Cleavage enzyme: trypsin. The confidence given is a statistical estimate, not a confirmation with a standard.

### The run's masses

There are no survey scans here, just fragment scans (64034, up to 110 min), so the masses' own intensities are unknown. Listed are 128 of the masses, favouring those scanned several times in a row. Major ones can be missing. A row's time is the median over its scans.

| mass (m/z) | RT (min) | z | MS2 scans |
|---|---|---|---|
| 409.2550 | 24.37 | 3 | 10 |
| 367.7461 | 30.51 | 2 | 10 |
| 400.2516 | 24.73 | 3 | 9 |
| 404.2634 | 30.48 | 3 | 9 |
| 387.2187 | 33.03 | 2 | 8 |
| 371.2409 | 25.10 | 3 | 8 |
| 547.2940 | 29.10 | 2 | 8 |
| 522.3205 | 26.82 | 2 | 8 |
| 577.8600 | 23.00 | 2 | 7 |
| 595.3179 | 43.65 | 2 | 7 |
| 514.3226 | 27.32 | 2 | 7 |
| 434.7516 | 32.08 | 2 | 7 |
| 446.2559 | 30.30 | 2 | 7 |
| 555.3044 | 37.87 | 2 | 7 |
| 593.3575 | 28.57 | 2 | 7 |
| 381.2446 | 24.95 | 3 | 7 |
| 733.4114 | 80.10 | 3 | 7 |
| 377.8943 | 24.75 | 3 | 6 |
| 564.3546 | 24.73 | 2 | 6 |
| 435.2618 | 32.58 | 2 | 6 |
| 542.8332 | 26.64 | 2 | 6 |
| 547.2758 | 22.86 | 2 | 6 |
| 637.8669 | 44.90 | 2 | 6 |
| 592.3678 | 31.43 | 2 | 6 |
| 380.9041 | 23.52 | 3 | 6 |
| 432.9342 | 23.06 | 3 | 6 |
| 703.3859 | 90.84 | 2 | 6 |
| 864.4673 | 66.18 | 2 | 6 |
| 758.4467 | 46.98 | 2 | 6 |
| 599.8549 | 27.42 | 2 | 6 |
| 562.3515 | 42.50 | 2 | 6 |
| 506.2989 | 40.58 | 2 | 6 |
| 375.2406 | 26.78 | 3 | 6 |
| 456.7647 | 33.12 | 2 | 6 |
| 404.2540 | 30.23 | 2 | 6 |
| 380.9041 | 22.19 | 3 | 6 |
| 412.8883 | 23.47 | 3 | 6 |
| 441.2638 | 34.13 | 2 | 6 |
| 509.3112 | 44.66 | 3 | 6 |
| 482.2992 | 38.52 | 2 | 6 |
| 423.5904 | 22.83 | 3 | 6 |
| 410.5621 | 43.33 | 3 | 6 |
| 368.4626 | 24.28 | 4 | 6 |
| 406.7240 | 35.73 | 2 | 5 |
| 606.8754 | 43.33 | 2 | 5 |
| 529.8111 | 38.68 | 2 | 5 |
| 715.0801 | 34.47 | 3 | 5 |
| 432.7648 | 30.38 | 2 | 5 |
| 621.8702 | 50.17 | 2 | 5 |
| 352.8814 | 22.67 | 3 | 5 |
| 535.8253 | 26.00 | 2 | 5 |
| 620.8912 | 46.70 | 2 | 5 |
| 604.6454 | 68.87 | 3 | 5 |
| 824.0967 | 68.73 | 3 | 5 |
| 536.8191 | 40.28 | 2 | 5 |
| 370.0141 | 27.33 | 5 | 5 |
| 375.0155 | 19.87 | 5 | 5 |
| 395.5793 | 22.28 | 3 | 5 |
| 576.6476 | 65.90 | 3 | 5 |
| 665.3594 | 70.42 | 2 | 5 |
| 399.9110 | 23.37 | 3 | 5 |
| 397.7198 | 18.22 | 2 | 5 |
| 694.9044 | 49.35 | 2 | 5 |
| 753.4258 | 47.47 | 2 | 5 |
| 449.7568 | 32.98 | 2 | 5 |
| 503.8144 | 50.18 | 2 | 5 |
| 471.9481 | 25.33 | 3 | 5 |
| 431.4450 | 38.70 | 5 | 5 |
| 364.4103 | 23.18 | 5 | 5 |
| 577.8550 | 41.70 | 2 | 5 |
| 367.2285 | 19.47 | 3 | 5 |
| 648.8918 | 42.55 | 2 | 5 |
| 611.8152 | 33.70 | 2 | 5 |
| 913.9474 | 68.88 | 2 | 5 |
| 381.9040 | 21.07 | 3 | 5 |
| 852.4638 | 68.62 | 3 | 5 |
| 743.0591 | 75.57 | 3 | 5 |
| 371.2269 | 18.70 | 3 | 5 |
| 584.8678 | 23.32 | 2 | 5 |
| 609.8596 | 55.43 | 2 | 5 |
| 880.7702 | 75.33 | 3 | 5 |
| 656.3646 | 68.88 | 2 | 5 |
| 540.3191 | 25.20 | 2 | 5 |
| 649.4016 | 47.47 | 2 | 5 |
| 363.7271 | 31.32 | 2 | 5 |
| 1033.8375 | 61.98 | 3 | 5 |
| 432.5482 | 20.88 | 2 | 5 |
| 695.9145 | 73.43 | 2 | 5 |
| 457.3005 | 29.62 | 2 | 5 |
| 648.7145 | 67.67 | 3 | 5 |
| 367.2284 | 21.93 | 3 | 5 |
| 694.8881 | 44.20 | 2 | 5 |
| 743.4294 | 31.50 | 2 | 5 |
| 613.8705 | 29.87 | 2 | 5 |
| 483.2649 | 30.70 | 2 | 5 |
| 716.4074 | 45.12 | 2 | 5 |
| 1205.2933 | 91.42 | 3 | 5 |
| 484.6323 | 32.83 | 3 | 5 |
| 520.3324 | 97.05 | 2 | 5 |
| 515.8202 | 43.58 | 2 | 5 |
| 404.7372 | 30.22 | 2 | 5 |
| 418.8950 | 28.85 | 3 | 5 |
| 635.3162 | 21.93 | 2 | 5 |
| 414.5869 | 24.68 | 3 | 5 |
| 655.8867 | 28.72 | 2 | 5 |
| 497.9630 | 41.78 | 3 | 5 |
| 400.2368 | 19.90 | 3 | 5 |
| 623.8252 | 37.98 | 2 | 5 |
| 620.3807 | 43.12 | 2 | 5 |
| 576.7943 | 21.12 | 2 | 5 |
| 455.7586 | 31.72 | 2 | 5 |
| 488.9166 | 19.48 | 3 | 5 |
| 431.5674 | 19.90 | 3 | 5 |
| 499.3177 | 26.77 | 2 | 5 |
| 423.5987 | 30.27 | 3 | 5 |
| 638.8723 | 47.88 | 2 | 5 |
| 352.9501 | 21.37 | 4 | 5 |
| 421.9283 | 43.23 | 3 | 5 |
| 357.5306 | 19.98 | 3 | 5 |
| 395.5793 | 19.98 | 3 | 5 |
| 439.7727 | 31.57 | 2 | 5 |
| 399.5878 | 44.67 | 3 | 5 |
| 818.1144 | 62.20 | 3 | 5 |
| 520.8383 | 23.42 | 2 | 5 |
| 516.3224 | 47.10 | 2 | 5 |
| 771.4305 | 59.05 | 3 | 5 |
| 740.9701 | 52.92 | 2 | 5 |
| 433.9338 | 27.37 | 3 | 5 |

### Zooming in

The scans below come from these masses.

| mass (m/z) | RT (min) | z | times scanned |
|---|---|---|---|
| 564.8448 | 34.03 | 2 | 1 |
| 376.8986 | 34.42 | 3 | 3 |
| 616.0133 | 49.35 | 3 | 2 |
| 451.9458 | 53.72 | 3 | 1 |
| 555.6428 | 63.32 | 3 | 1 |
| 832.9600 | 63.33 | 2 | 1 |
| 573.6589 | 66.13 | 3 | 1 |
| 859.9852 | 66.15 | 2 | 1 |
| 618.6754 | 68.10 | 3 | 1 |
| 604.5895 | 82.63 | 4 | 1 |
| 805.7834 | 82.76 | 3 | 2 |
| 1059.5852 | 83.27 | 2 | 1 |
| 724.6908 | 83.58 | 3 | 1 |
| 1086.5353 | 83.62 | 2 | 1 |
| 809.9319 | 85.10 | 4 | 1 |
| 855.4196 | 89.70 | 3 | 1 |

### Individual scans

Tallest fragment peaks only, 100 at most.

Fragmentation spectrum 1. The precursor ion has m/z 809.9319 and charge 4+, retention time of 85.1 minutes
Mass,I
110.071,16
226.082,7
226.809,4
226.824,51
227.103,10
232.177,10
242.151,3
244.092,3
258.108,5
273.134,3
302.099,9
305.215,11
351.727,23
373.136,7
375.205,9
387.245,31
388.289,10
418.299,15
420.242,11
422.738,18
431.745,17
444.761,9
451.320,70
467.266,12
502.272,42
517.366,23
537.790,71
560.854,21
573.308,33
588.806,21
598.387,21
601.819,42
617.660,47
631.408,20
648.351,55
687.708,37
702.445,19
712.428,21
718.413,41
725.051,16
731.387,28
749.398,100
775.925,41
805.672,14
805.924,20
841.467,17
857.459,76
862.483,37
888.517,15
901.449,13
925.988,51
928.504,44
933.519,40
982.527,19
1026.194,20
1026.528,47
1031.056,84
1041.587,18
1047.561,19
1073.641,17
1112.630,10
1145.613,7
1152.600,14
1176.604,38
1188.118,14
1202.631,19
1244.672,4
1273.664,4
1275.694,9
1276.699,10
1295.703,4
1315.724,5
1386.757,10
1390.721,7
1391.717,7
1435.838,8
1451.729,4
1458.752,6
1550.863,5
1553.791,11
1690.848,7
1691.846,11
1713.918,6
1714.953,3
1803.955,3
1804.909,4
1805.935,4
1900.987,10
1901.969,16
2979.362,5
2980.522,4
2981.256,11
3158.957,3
Annotated peaks: y1 +K[+304.2071] (451.32), y7++ (560.85), y9++ +WE (718.41), y10++ +D (775.93), y11 +Y (1713.92), y11++ (857.46), y12++ +H (925.99), y12+++ (617.66), y13++ +L (982.53), y14++ +P (1031.06), y14+++ (687.71), y16++ +NE (1152.60), y17++ +A (1188.12), b1 +[+304.2071]-D (420.24), b3 +LD (648.35), b4 +T (749.40), b5 +I (862.48), b6 +A (933.52), b7 +N (1047.56), b8 +E (1176.60), b9 +P (1273.66), b13++ (901.45), b4-H2O (731.39), parent-NH3++++ (805.67), internal NE-H2O (226.08), internal EP (227.10), internal NE (244.09), H immonium (110.07), tag ion (305.22), parent-NH3++++ iso1 (805.92)
Suggested sequence: [+304.2071]-DLDTIANEPLHYDWEALRESIK[+304.2071] [99%]
Likely interfering peptide: [+304.2071]-IVNAADDAAGLAISENFK[+304.2071] (3+, m/z 809.78): b2 (517.37), y2 (598.39), b3 (631.41), b4 (702.45), y3 (712.43), y4 (841.47), y5 (928.50), y6 (1041.59), y7 (1112.63), b9 (1145.61), b10 (1202.63), b11 (1315.72), b12 (1386.76)

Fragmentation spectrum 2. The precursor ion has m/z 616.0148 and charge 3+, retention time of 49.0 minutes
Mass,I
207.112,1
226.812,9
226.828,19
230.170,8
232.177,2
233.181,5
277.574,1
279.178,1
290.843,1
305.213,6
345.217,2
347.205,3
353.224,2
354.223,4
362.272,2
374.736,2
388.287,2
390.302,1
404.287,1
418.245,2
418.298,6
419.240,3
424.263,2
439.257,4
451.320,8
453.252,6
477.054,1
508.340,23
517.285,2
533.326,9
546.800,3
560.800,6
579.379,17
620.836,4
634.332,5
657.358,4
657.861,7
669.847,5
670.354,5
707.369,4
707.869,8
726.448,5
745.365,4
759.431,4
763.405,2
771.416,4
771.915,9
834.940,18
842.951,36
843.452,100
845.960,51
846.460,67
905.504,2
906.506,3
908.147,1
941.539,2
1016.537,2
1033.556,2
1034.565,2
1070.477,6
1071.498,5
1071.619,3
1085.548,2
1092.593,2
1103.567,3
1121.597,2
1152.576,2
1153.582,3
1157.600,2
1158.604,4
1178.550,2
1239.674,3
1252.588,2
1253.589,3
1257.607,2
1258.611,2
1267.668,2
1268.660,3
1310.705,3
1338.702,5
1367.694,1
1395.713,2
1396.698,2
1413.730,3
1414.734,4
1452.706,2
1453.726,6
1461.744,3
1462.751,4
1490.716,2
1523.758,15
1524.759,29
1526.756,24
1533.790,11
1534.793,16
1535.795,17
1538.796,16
Annotated peaks: y1 +K[+304.2071] (451.32), y2 +G (508.34), y3 +A (579.38), y4 +F (726.45), y6 +QS (941.54), y8 +SE (1157.60), y9++ +R (657.36), b1 +[+304.2071]-I (418.30), b2 +D (533.33), b3++ +R (345.22), b5 +SE (905.50), b5++ (453.25), b6 +Q (1033.56), b6++ (517.29), b7++ +S (560.80), b8 +F (1267.67), b8++ (634.33), b9 +A (1338.70), b9++ (669.85), b10 +G (1395.71), b4-NH3 (759.43), b6-NH3 (1016.54), b7-NH3 (1103.57), a1 (390.30), a9 (1310.71), tag ion (305.21), b9++ iso1 (670.35), b6 iso1 (1034.57)
Suggested sequence: [+304.2071]-IDRSEQSFAGK[+304.2071] [99%]

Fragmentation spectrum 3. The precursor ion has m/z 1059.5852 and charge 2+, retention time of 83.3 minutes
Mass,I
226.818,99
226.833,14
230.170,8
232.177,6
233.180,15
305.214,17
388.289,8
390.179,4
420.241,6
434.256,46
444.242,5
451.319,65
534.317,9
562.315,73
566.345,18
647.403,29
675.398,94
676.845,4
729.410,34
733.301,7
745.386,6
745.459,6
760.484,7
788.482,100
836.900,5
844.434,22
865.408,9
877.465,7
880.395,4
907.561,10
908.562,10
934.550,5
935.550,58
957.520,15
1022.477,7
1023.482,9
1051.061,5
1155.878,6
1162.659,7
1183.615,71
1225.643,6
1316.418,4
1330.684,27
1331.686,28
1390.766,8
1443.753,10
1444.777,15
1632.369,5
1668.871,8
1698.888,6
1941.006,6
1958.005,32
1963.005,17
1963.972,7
Annotated peaks: y1 +K[+304.2071] (451.32), y2 +D (566.35), y3 +Y (729.41), y4 +D (844.43), y5 +I (957.52), y7 +PE (1183.62), y8 +F (1330.68), b1 +[+304.2071]-E (434.26), b2 +Q (562.32), b3 +I (675.40), b4 +I (788.48), b5 +F (935.55), a2 (534.32), a3 (647.40), a4 (760.48), a5 (907.56), parent-NH3++ (1051.06), internal PEIDYD (733.30), tag ion (305.21), a5 iso1 (908.56), y8 iso1 (1331.69)
Suggested sequence: [+304.2071]-EQIIFPEIDYDK[+304.2071] [99%]

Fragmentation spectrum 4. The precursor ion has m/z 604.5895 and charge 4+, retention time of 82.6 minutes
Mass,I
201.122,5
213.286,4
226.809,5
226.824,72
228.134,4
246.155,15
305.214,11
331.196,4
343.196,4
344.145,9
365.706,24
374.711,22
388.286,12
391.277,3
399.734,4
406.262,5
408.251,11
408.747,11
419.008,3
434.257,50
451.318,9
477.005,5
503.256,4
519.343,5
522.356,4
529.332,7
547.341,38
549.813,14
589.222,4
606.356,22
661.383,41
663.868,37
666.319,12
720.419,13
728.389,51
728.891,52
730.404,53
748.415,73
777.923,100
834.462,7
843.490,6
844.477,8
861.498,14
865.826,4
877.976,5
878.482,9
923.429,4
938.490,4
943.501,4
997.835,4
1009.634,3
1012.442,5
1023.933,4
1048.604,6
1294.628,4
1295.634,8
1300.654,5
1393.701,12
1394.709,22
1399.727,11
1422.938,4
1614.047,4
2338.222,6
Annotated peaks: y2 +AR (246.16), y4 +QE (503.26), y5 +Y (666.32), y6++ +K[+304.2071] (549.81), y7++ +L (606.36), y8++ +D (663.87), y9++ +E (728.39), y10++ +V (777.92), y11++ +I (834.46), y12++ +S (877.98), b1 +[+304.2071]-E (434.26), b2 +L (547.34), b3 +N (661.38), b4 +S (748.42), b5 +I (861.50), b2-H2O (529.33), b4-H2O (730.40), b5-H2O (843.49), b5-NH3 (844.48), a1 (406.26), a2 (519.34), a4 (720.42), internal SI (201.12), internal LN (228.13), internal VED (344.15), tag ion (305.21), y9++ iso1 (728.89), y12++ iso1 (878.48)
Suggested sequence: [+304.2071]-ELNSIVEDLK[+304.2071]YQEAR [99%]

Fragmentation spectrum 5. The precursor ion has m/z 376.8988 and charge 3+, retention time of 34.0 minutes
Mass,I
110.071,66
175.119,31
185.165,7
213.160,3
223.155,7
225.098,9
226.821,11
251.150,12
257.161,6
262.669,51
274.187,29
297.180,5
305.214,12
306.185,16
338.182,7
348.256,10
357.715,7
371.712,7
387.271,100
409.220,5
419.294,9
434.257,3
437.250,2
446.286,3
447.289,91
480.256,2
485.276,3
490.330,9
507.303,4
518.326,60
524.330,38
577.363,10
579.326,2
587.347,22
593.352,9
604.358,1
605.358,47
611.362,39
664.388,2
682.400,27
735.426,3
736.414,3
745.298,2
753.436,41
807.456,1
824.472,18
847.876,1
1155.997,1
Annotated peaks: y1 +R (175.12), y2 +V (274.19), y3 +L (387.27), y4 +H (524.33), y4++ (262.67), y5 +S (611.36), y5++ (306.19), y6 +A (682.40), y7 +A (753.44), b2 +[+304.2071]-AA (447.29), b3 +A (518.33), b4 +S (605.36), b5++ +H (371.71), y2-NH3 (257.16), y4-NH3 (507.30), y5-H2O (593.35), y5-H2O++ (297.18), y6-H2O (664.39), y7-H2O (735.43), y7-NH3 (736.41), b4-H2O (587.35), a1 (348.26), a2 (419.29), a3 (490.33), a4 (577.36), internal LV-CO (185.17), internal LV (213.16), internal HL-CO (223.16), internal SH (225.10), internal HL (251.15), internal SHL (338.18), internal ASHL (409.22), internal SHLV (437.25), H immonium (110.07), tag ion (305.21)
Suggested sequence: [+304.2071]-AAASHLVR [99%]

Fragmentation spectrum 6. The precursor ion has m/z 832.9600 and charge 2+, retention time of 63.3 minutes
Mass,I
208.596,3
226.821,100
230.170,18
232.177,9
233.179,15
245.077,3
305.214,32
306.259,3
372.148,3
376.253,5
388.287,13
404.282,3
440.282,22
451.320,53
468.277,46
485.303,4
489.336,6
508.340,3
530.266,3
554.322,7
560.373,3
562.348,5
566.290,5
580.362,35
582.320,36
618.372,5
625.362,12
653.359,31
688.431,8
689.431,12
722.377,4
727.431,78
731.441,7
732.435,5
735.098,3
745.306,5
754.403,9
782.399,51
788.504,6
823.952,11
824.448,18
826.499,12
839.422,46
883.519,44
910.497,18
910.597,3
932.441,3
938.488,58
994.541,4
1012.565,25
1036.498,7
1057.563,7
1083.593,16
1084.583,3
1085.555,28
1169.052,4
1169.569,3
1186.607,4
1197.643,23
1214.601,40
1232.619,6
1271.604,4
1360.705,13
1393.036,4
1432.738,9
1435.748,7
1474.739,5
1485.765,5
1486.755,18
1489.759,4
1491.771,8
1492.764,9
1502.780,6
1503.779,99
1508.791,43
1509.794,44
Annotated peaks: y1 +K[+304.2071] (451.32), y2 +E (580.36), y3 +F (727.43), y4 +V (826.50), y5 +G (883.52), y6 +E (1012.57), y7 +A (1083.59), y8 +N (1197.64), b1 +[+304.2071]-Y (468.28), b2 +N (582.32), b3 +A (653.36), b4 +E (782.40), b5 +G (839.42), b6 +V (938.49), b7 +F (1085.56), b8 +E (1214.60), y2-H2O (562.35), a1 (440.28), a2 (554.32), a3 (625.36), a4 (754.40), a6 (910.50), a7 (1057.56), a8 (1186.61), parent-H2O++ (823.95), parent-NH3++ (824.45), internal NAEG (372.15), tag ion (305.21)
Suggested sequence: [+304.2071]-YNAEGVFEK[+304.2071] [99%]

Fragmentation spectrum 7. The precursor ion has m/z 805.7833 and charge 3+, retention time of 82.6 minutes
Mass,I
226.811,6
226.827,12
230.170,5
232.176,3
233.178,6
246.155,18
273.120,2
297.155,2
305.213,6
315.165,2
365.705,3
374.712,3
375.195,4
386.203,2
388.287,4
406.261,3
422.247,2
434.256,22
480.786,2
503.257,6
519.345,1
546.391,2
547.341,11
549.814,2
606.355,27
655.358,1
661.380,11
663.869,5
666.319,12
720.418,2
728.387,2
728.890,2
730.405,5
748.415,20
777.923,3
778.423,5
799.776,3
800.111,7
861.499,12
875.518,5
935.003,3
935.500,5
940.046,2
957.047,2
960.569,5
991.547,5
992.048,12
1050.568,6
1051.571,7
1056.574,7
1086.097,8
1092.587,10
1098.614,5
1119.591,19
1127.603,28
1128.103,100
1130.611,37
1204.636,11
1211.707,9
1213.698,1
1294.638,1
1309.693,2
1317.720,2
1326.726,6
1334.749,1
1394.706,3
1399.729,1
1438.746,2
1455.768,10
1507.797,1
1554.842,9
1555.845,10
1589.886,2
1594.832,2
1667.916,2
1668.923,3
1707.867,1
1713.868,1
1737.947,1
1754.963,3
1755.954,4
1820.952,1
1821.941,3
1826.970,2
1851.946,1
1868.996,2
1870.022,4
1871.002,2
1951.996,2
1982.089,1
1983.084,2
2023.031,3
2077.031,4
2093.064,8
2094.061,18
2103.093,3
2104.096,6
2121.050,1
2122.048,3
Same neutral mass as scan 4, at another charge and at about the same time. The peaks in common include scan 4's y2, y4, y5, y6++, y7++, y8++, y9++ and y10++.
Annotated peaks: y2 +AR (246.16), y3 +E (375.20), y4 +Q (503.26), y5 +Y (666.32), y6 +K[+304.2071] (1098.61), y6++ (549.81), y7 +L (1211.71), y7++ (606.36), y8 +D (1326.73), y8++ (663.87), y9 +E (1455.77), y9++ (728.39), y10 +V (1554.84), y10++ (777.92), y11 +I (1667.92), y12 +S (1754.96), y13 +N (1869.00), y13++ (935.00), y14 +L (1982.09), y14++ (991.55), b1 +[+304.2071]-E (434.26), b2 +L (547.34), b3 +N (661.38), b4 +S (748.42), b5 +I (861.50), b6 +V (960.57), b8 +ED (1204.64), b9 +L (1317.72), b10++ +K[+304.2071] (875.52), b11++ +Y (957.05), y8-NH3 (1309.69), y8-NH3++ (655.36), y9-NH3 (1438.75), b4-H2O (730.41), a1 (406.26), a2 (519.35), a4 (720.42), parent-H2O+++ (799.78), parent-NH3+++ (800.11), internal LNS-H2O (297.16), internal LNS (315.17), tag ion (305.21), y9++ iso1 (728.89), y10++ iso1 (778.42), y13++ iso1 (935.50), y14++ iso1 (992.05), y10 iso1 (1555.85), y11 iso1 (1668.92), y12 iso1 (1755.95), y14 iso1 (1983.08)
Suggested sequence: [+304.2071]-ELNSIVEDLK[+304.2071]YQEAR [99%]

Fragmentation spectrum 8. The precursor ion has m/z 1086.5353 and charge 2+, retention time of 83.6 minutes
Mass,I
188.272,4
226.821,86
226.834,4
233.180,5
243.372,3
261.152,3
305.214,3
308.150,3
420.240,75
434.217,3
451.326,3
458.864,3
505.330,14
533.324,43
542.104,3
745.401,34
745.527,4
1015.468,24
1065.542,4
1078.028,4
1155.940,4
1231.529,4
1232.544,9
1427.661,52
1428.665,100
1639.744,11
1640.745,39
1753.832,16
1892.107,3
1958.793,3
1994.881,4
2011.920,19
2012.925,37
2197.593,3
Annotated peaks: y4 (434.22), y9 (1015.47), y13 (1427.66), y15 +PD (1639.74), b1 +[+304.2071]-D (420.24), b2 +I (533.32), b4 +PD (745.40), a2 (505.33), parent-NH3++ (1078.03), tag ion (305.21)
Suggested sequence: [+304.2071]-DIPDPVTDSMSLYMGAR [90%]

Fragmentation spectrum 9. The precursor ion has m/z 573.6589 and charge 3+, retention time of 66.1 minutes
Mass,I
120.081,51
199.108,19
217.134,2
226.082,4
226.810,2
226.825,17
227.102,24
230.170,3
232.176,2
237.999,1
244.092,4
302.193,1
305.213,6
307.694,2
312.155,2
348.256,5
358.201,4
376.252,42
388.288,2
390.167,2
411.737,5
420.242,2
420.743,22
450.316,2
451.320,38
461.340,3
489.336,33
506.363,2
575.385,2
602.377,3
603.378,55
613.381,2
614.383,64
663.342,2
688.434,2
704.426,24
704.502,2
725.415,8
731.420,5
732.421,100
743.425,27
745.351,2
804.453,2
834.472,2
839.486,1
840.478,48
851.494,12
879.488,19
Annotated peaks: y1 +K[+304.2071] (451.32), y2 +Y (614.38), y2++ (307.69), y3 +E (743.43), y4 +P (840.48), y4++ (420.74), b1 +[+304.2071]-A (376.25), b2 +I (489.34), b3 +N (603.38), b4 +E (732.42), b5 +F (879.49), y3-H2O (725.42), y4-H2O++ (411.74), a1 (348.26), a2 (461.34), a3 (575.39), a4 (704.43), a5 (851.49), internal PE-CO (199.11), internal NE-H2O (226.08), internal PE (227.10), internal NE (244.09), internal PEY (390.17), F immonium (120.08), tag ion (305.21)
Suggested sequence: [+304.2071]-AINEFPEYK[+304.2071] [99%]

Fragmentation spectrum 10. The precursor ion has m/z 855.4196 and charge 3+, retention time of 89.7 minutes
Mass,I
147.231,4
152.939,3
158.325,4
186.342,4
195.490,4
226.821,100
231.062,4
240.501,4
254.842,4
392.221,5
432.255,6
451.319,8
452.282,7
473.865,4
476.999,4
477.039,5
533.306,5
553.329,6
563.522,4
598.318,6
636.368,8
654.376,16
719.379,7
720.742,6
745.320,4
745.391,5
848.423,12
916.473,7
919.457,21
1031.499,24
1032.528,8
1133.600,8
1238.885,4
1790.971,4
Annotated peaks: y4 (432.26), y5 +T (533.31), y6 +W (719.38), y7 +E (848.42), y8 +A (919.46), y10 +TI (1133.60), b1 +[+304.2071]-F (452.28), b2 +T (553.33), b3 +T (654.38), b5 +FD (916.47), b6 +D (1031.50), b3-H2O (636.37), internal DD (231.06)
Suggested sequence: [+304.2071]-FTTFDDVDDATIAEWTGLSR [99%]

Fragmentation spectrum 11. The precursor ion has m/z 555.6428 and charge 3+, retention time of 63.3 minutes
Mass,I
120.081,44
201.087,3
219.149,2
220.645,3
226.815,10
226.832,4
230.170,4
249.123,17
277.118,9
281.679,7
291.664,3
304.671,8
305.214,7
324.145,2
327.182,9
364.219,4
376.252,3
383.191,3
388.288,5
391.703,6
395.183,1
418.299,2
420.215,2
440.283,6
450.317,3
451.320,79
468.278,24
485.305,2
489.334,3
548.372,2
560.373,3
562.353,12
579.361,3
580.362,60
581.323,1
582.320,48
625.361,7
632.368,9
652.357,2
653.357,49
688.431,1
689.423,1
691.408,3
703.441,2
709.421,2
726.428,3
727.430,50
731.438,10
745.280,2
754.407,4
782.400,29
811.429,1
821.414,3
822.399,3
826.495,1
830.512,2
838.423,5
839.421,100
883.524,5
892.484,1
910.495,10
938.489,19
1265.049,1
Same neutral mass as scan 6, at another charge and at about the same time. The peaks in common include scan 6's b4, b5, b6, y1, y2, y3, y4 and y5.
Annotated peaks: y1 +K[+304.2071] (451.32), y2 +E (580.36), y3 +F (727.43), y3++ (364.22), y4 +V (826.50), y5 +G (883.52), b1 +[+304.2071]-Y (468.28), b2 +N (582.32), b3 +A (653.36), b4 +E (782.40), b5 +G (839.42), b6 +V (938.49), y2-H2O (562.35), y2-H2O++ (281.68), y3-H2O (709.42), b5-H2O (821.41), b5-NH3 (822.40), a1 (440.28), a3 (625.36), a4 (754.41), a5 (811.43), a6 (910.50), internal AE (201.09), internal FE-CO (249.12), internal FE (277.12), F immonium (120.08), tag ion (305.21)
Suggested sequence: [+304.2071]-YNAEGVFEK[+304.2071] [99%]

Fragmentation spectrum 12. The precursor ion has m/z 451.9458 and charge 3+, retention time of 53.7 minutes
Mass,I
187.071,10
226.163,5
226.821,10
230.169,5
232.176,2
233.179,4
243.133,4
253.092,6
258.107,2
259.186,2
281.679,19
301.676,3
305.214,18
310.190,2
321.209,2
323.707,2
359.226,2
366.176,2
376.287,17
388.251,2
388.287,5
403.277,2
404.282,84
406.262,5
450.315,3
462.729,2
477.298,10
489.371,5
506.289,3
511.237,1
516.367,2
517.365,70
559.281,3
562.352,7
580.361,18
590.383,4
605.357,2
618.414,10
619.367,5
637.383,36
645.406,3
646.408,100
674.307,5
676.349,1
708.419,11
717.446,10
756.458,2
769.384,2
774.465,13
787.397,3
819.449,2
Annotated peaks: y1++ +K[+304.2071] (226.16), y2 +E (580.36), y3 +G (637.38), y4 +A (708.42), b1 +[+304.2071]-V (404.28), b2 +L (517.37), b3 +E (646.41), b4 +A (717.45), b5 +G (774.47), y2-H2O (562.35), y2-H2O++ (281.68), y3-H2O (619.37), y3-H2O++ (310.19), y5-H2O (819.45), b5-H2O (756.46), a1 (376.29), a2 (489.37), a3 (618.41), internal GE (187.07), internal LE (243.13), internal EAG (258.11), tag ion (305.21)
Suggested sequence: [+304.2071]-VLEAGEK[+304.2071] [99%]

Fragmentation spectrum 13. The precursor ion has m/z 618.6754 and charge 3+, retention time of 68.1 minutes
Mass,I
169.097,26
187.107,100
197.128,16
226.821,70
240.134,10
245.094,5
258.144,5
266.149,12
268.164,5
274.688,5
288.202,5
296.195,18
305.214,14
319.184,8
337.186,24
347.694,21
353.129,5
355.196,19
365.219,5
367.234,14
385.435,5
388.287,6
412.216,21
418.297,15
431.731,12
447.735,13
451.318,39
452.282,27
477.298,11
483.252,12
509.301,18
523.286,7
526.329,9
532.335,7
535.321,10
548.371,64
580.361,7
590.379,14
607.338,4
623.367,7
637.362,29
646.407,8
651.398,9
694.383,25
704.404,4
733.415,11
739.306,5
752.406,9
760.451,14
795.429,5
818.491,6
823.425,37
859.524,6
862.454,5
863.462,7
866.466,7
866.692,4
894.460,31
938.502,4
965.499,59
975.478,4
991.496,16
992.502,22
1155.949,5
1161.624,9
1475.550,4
Annotated peaks: y2 +PA (187.11), y3 +A (258.14), y4 +P (355.20), y6 +PA (523.29), b1 +[+304.2071]-F (452.28), b2 +G (509.30), b3 +Q (637.36), b4 +G (694.38), b5 +E (823.43), b6 +A (894.46), b7 +A (965.50), b9 +PV (1161.62), y2-H2O (169.10), y3-H2O (240.13), y4-H2O (337.19), a5 (795.43), a6 (866.47), internal PAP (266.15), internal APV (268.16), internal PVV (296.20), internal APVV (367.23), internal PVVAPA (535.32), tag ion (305.21)
Suggested sequence: [+304.2071]-FGQGEAAPVVAPAPAPA [99%]

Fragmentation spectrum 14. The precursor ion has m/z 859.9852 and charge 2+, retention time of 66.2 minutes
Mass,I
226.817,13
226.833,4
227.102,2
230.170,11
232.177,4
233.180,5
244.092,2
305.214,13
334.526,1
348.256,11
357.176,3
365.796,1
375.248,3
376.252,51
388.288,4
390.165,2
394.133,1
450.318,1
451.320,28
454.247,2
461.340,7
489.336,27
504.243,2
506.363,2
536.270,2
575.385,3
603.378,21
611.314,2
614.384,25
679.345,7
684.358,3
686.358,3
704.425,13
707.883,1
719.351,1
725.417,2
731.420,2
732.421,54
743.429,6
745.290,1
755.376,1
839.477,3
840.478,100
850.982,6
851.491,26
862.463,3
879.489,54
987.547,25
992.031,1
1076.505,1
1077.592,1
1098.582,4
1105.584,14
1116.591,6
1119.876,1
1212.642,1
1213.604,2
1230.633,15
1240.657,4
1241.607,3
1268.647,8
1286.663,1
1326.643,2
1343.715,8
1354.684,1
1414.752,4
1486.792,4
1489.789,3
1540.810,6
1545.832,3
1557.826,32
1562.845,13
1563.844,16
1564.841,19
Same neutral mass as scan 9, in a different charge state and at about the same time. Shared peaks include that scan's b2, b3, b4, b5, y1, y2, y3 and y4.
Annotated peaks: y1 +K[+304.2071] (451.32), y2 +Y (614.38), y3 +E (743.43), y4 +P (840.48), y5 +F (987.55), y6 +E (1116.59), y7 +N (1230.63), y8 +I (1343.72), b1 +[+304.2071]-A (376.25), b2 +I (489.34), b3 +N (603.38), b4 +E (732.42), b5 +F (879.49), b7 +PE (1105.58), b8 +Y (1268.65), y3-H2O (725.42), y6-H2O (1098.58), y7-NH3 (1213.60), b5-NH3 (862.46), a1 (348.26), a2 (461.34), a3 (575.39), a4 (704.43), a5 (851.49), a7 (1077.59), a8 (1240.66), parent-H2O++ (850.98), internal PE (227.10), internal NE (244.09), internal INE (357.18), internal PEY (390.17), internal INEF (504.24), tag ion (305.21)
Suggested sequence: [+304.2071]-AINEFPEYK[+304.2071] [99%]

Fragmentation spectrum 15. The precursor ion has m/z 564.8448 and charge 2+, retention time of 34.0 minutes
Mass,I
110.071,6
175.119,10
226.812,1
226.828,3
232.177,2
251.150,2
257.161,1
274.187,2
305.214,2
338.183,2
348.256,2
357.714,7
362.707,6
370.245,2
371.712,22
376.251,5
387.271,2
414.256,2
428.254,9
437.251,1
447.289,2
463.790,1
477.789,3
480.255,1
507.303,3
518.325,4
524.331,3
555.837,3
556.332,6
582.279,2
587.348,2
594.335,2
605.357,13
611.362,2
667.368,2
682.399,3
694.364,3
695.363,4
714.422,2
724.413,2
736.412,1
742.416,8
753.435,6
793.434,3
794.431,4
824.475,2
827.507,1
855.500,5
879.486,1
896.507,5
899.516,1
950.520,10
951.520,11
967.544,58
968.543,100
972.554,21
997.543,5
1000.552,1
Same neutral mass as scan 5, at another charge and at about the same time. Recurring here: that scan's b5++, y1, y2, y3, y4, y5, y6 and y7.
Annotated peaks: y1 +R (175.12), y2 +V (274.19), y3 +L (387.27), y4 +H (524.33), y5 +S (611.36), y6 +A (682.40), y7 +A (753.44), b1 +[+304.2071]-A (376.25), b2 +A (447.29), b3 +A (518.33), b4 +S (605.36), b5 +H (742.42), b5++ (371.71), b6 +L (855.50), b6++ (428.25), b7++ +V (477.79), y2-NH3 (257.16), y3-NH3 (370.25), y4-NH3 (507.30), y5-NH3 (594.34), y7-NH3 (736.41), b4-H2O (587.35), b5-H2O (724.41), b5-H2O++ (362.71), a1 (348.26), a5 (714.42), a6 (827.51), parent-H2O++ (555.84), parent-NH3++ (556.33), internal SHL (338.18), internal SHLV (437.25), H immonium (110.07), tag ion (305.21)
Suggested sequence: [+304.2071]-AAASHLVR [99%]

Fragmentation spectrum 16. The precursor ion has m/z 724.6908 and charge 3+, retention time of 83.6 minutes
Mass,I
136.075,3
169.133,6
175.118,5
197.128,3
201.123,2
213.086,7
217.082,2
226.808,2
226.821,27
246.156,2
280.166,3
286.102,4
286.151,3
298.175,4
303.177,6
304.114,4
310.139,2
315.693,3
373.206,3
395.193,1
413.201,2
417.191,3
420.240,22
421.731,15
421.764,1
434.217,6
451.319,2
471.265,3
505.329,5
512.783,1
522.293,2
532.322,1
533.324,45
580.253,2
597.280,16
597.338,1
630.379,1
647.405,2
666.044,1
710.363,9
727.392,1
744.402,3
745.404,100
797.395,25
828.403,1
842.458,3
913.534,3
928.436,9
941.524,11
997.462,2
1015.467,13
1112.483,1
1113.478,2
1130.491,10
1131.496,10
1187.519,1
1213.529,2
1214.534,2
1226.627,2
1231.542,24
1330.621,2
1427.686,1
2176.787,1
The same neutral mass as scan 8, at another charge and at about the same time. Recurring here: scan 8's b1, b2, b4, y4 and y9.
Annotated peaks: y1 +R (175.12), y2 +A (246.16), y3 +G (303.18), y4 +M (434.22), y5 +Y (597.28), y6 +L (710.36), y7 +S (797.40), y8 +M (928.44), y9 +S (1015.47), y10 +D (1130.49), y11 +T (1231.54), y12 +V (1330.62), b1 +[+304.2071]-D (420.24), b2 +I (533.32), b3 +P (630.38), b4 +D (745.40), b5 +P (842.46), b6 +V (941.52), y3-NH3 (286.15), y4-NH3 (417.19), y5-NH3 (580.25), y9-H2O (997.46), y10-H2O (1112.48), y10-NH3 (1113.48), y11-H2O (1213.53), b4-H2O (727.39), b9-H2O (1226.63), a2 (505.33), a6 (913.53), internal PV-CO (169.13), internal PV (197.13), internal VT (201.12), internal PD (213.09), internal TD (217.08), internal PVT-H2O (280.17), internal TDS-H2O (286.10), internal PVT (298.18), internal TDS (304.11), internal PDP (310.14), internal DPVT (413.20), Y immonium (136.08), y10 iso1 (1131.50), y11-H2O iso1 (1214.53)
Suggested sequence: [+304.2071]-DIPDPVTDSMSLYMGAR [99%]

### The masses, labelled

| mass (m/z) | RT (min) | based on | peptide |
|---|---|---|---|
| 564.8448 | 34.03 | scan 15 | [+304.2071]-AAASHLVR |
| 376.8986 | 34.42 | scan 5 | [+304.2071]-AAASHLVR |
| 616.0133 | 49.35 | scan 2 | [+304.2071]-IDRSEQSFAGK[+304.2071] |
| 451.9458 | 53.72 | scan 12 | [+304.2071]-VLEAGEK[+304.2071] |
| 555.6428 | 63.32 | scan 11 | [+304.2071]-YNAEGVFEK[+304.2071] |
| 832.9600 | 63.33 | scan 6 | [+304.2071]-YNAEGVFEK[+304.2071] |
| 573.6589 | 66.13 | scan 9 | [+304.2071]-AINEFPEYK[+304.2071] |
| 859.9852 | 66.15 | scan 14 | [+304.2071]-AINEFPEYK[+304.2071] |
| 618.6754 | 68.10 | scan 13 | [+304.2071]-FGQGEAAPVVAPAPAPA |
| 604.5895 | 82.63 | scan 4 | [+304.2071]-ELNSIVEDLK[+304.2071]YQEAR |
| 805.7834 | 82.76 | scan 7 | [+304.2071]-ELNSIVEDLK[+304.2071]YQEAR |
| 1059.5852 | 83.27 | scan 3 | [+304.2071]-EQIIFPEIDYDK[+304.2071] |
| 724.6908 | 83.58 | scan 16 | [+304.2071]-DIPDPVTDSMSLYMGAR |
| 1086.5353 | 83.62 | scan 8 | [+304.2071]-DIPDPVTDSMSLYMGAR |
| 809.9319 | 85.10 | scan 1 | [+304.2071]-DLDTIANEPLHYDWEALRESIK[+304.2071] |
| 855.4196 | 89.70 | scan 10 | [+304.2071]-FTTFDDVDDATIAEWTGLSR |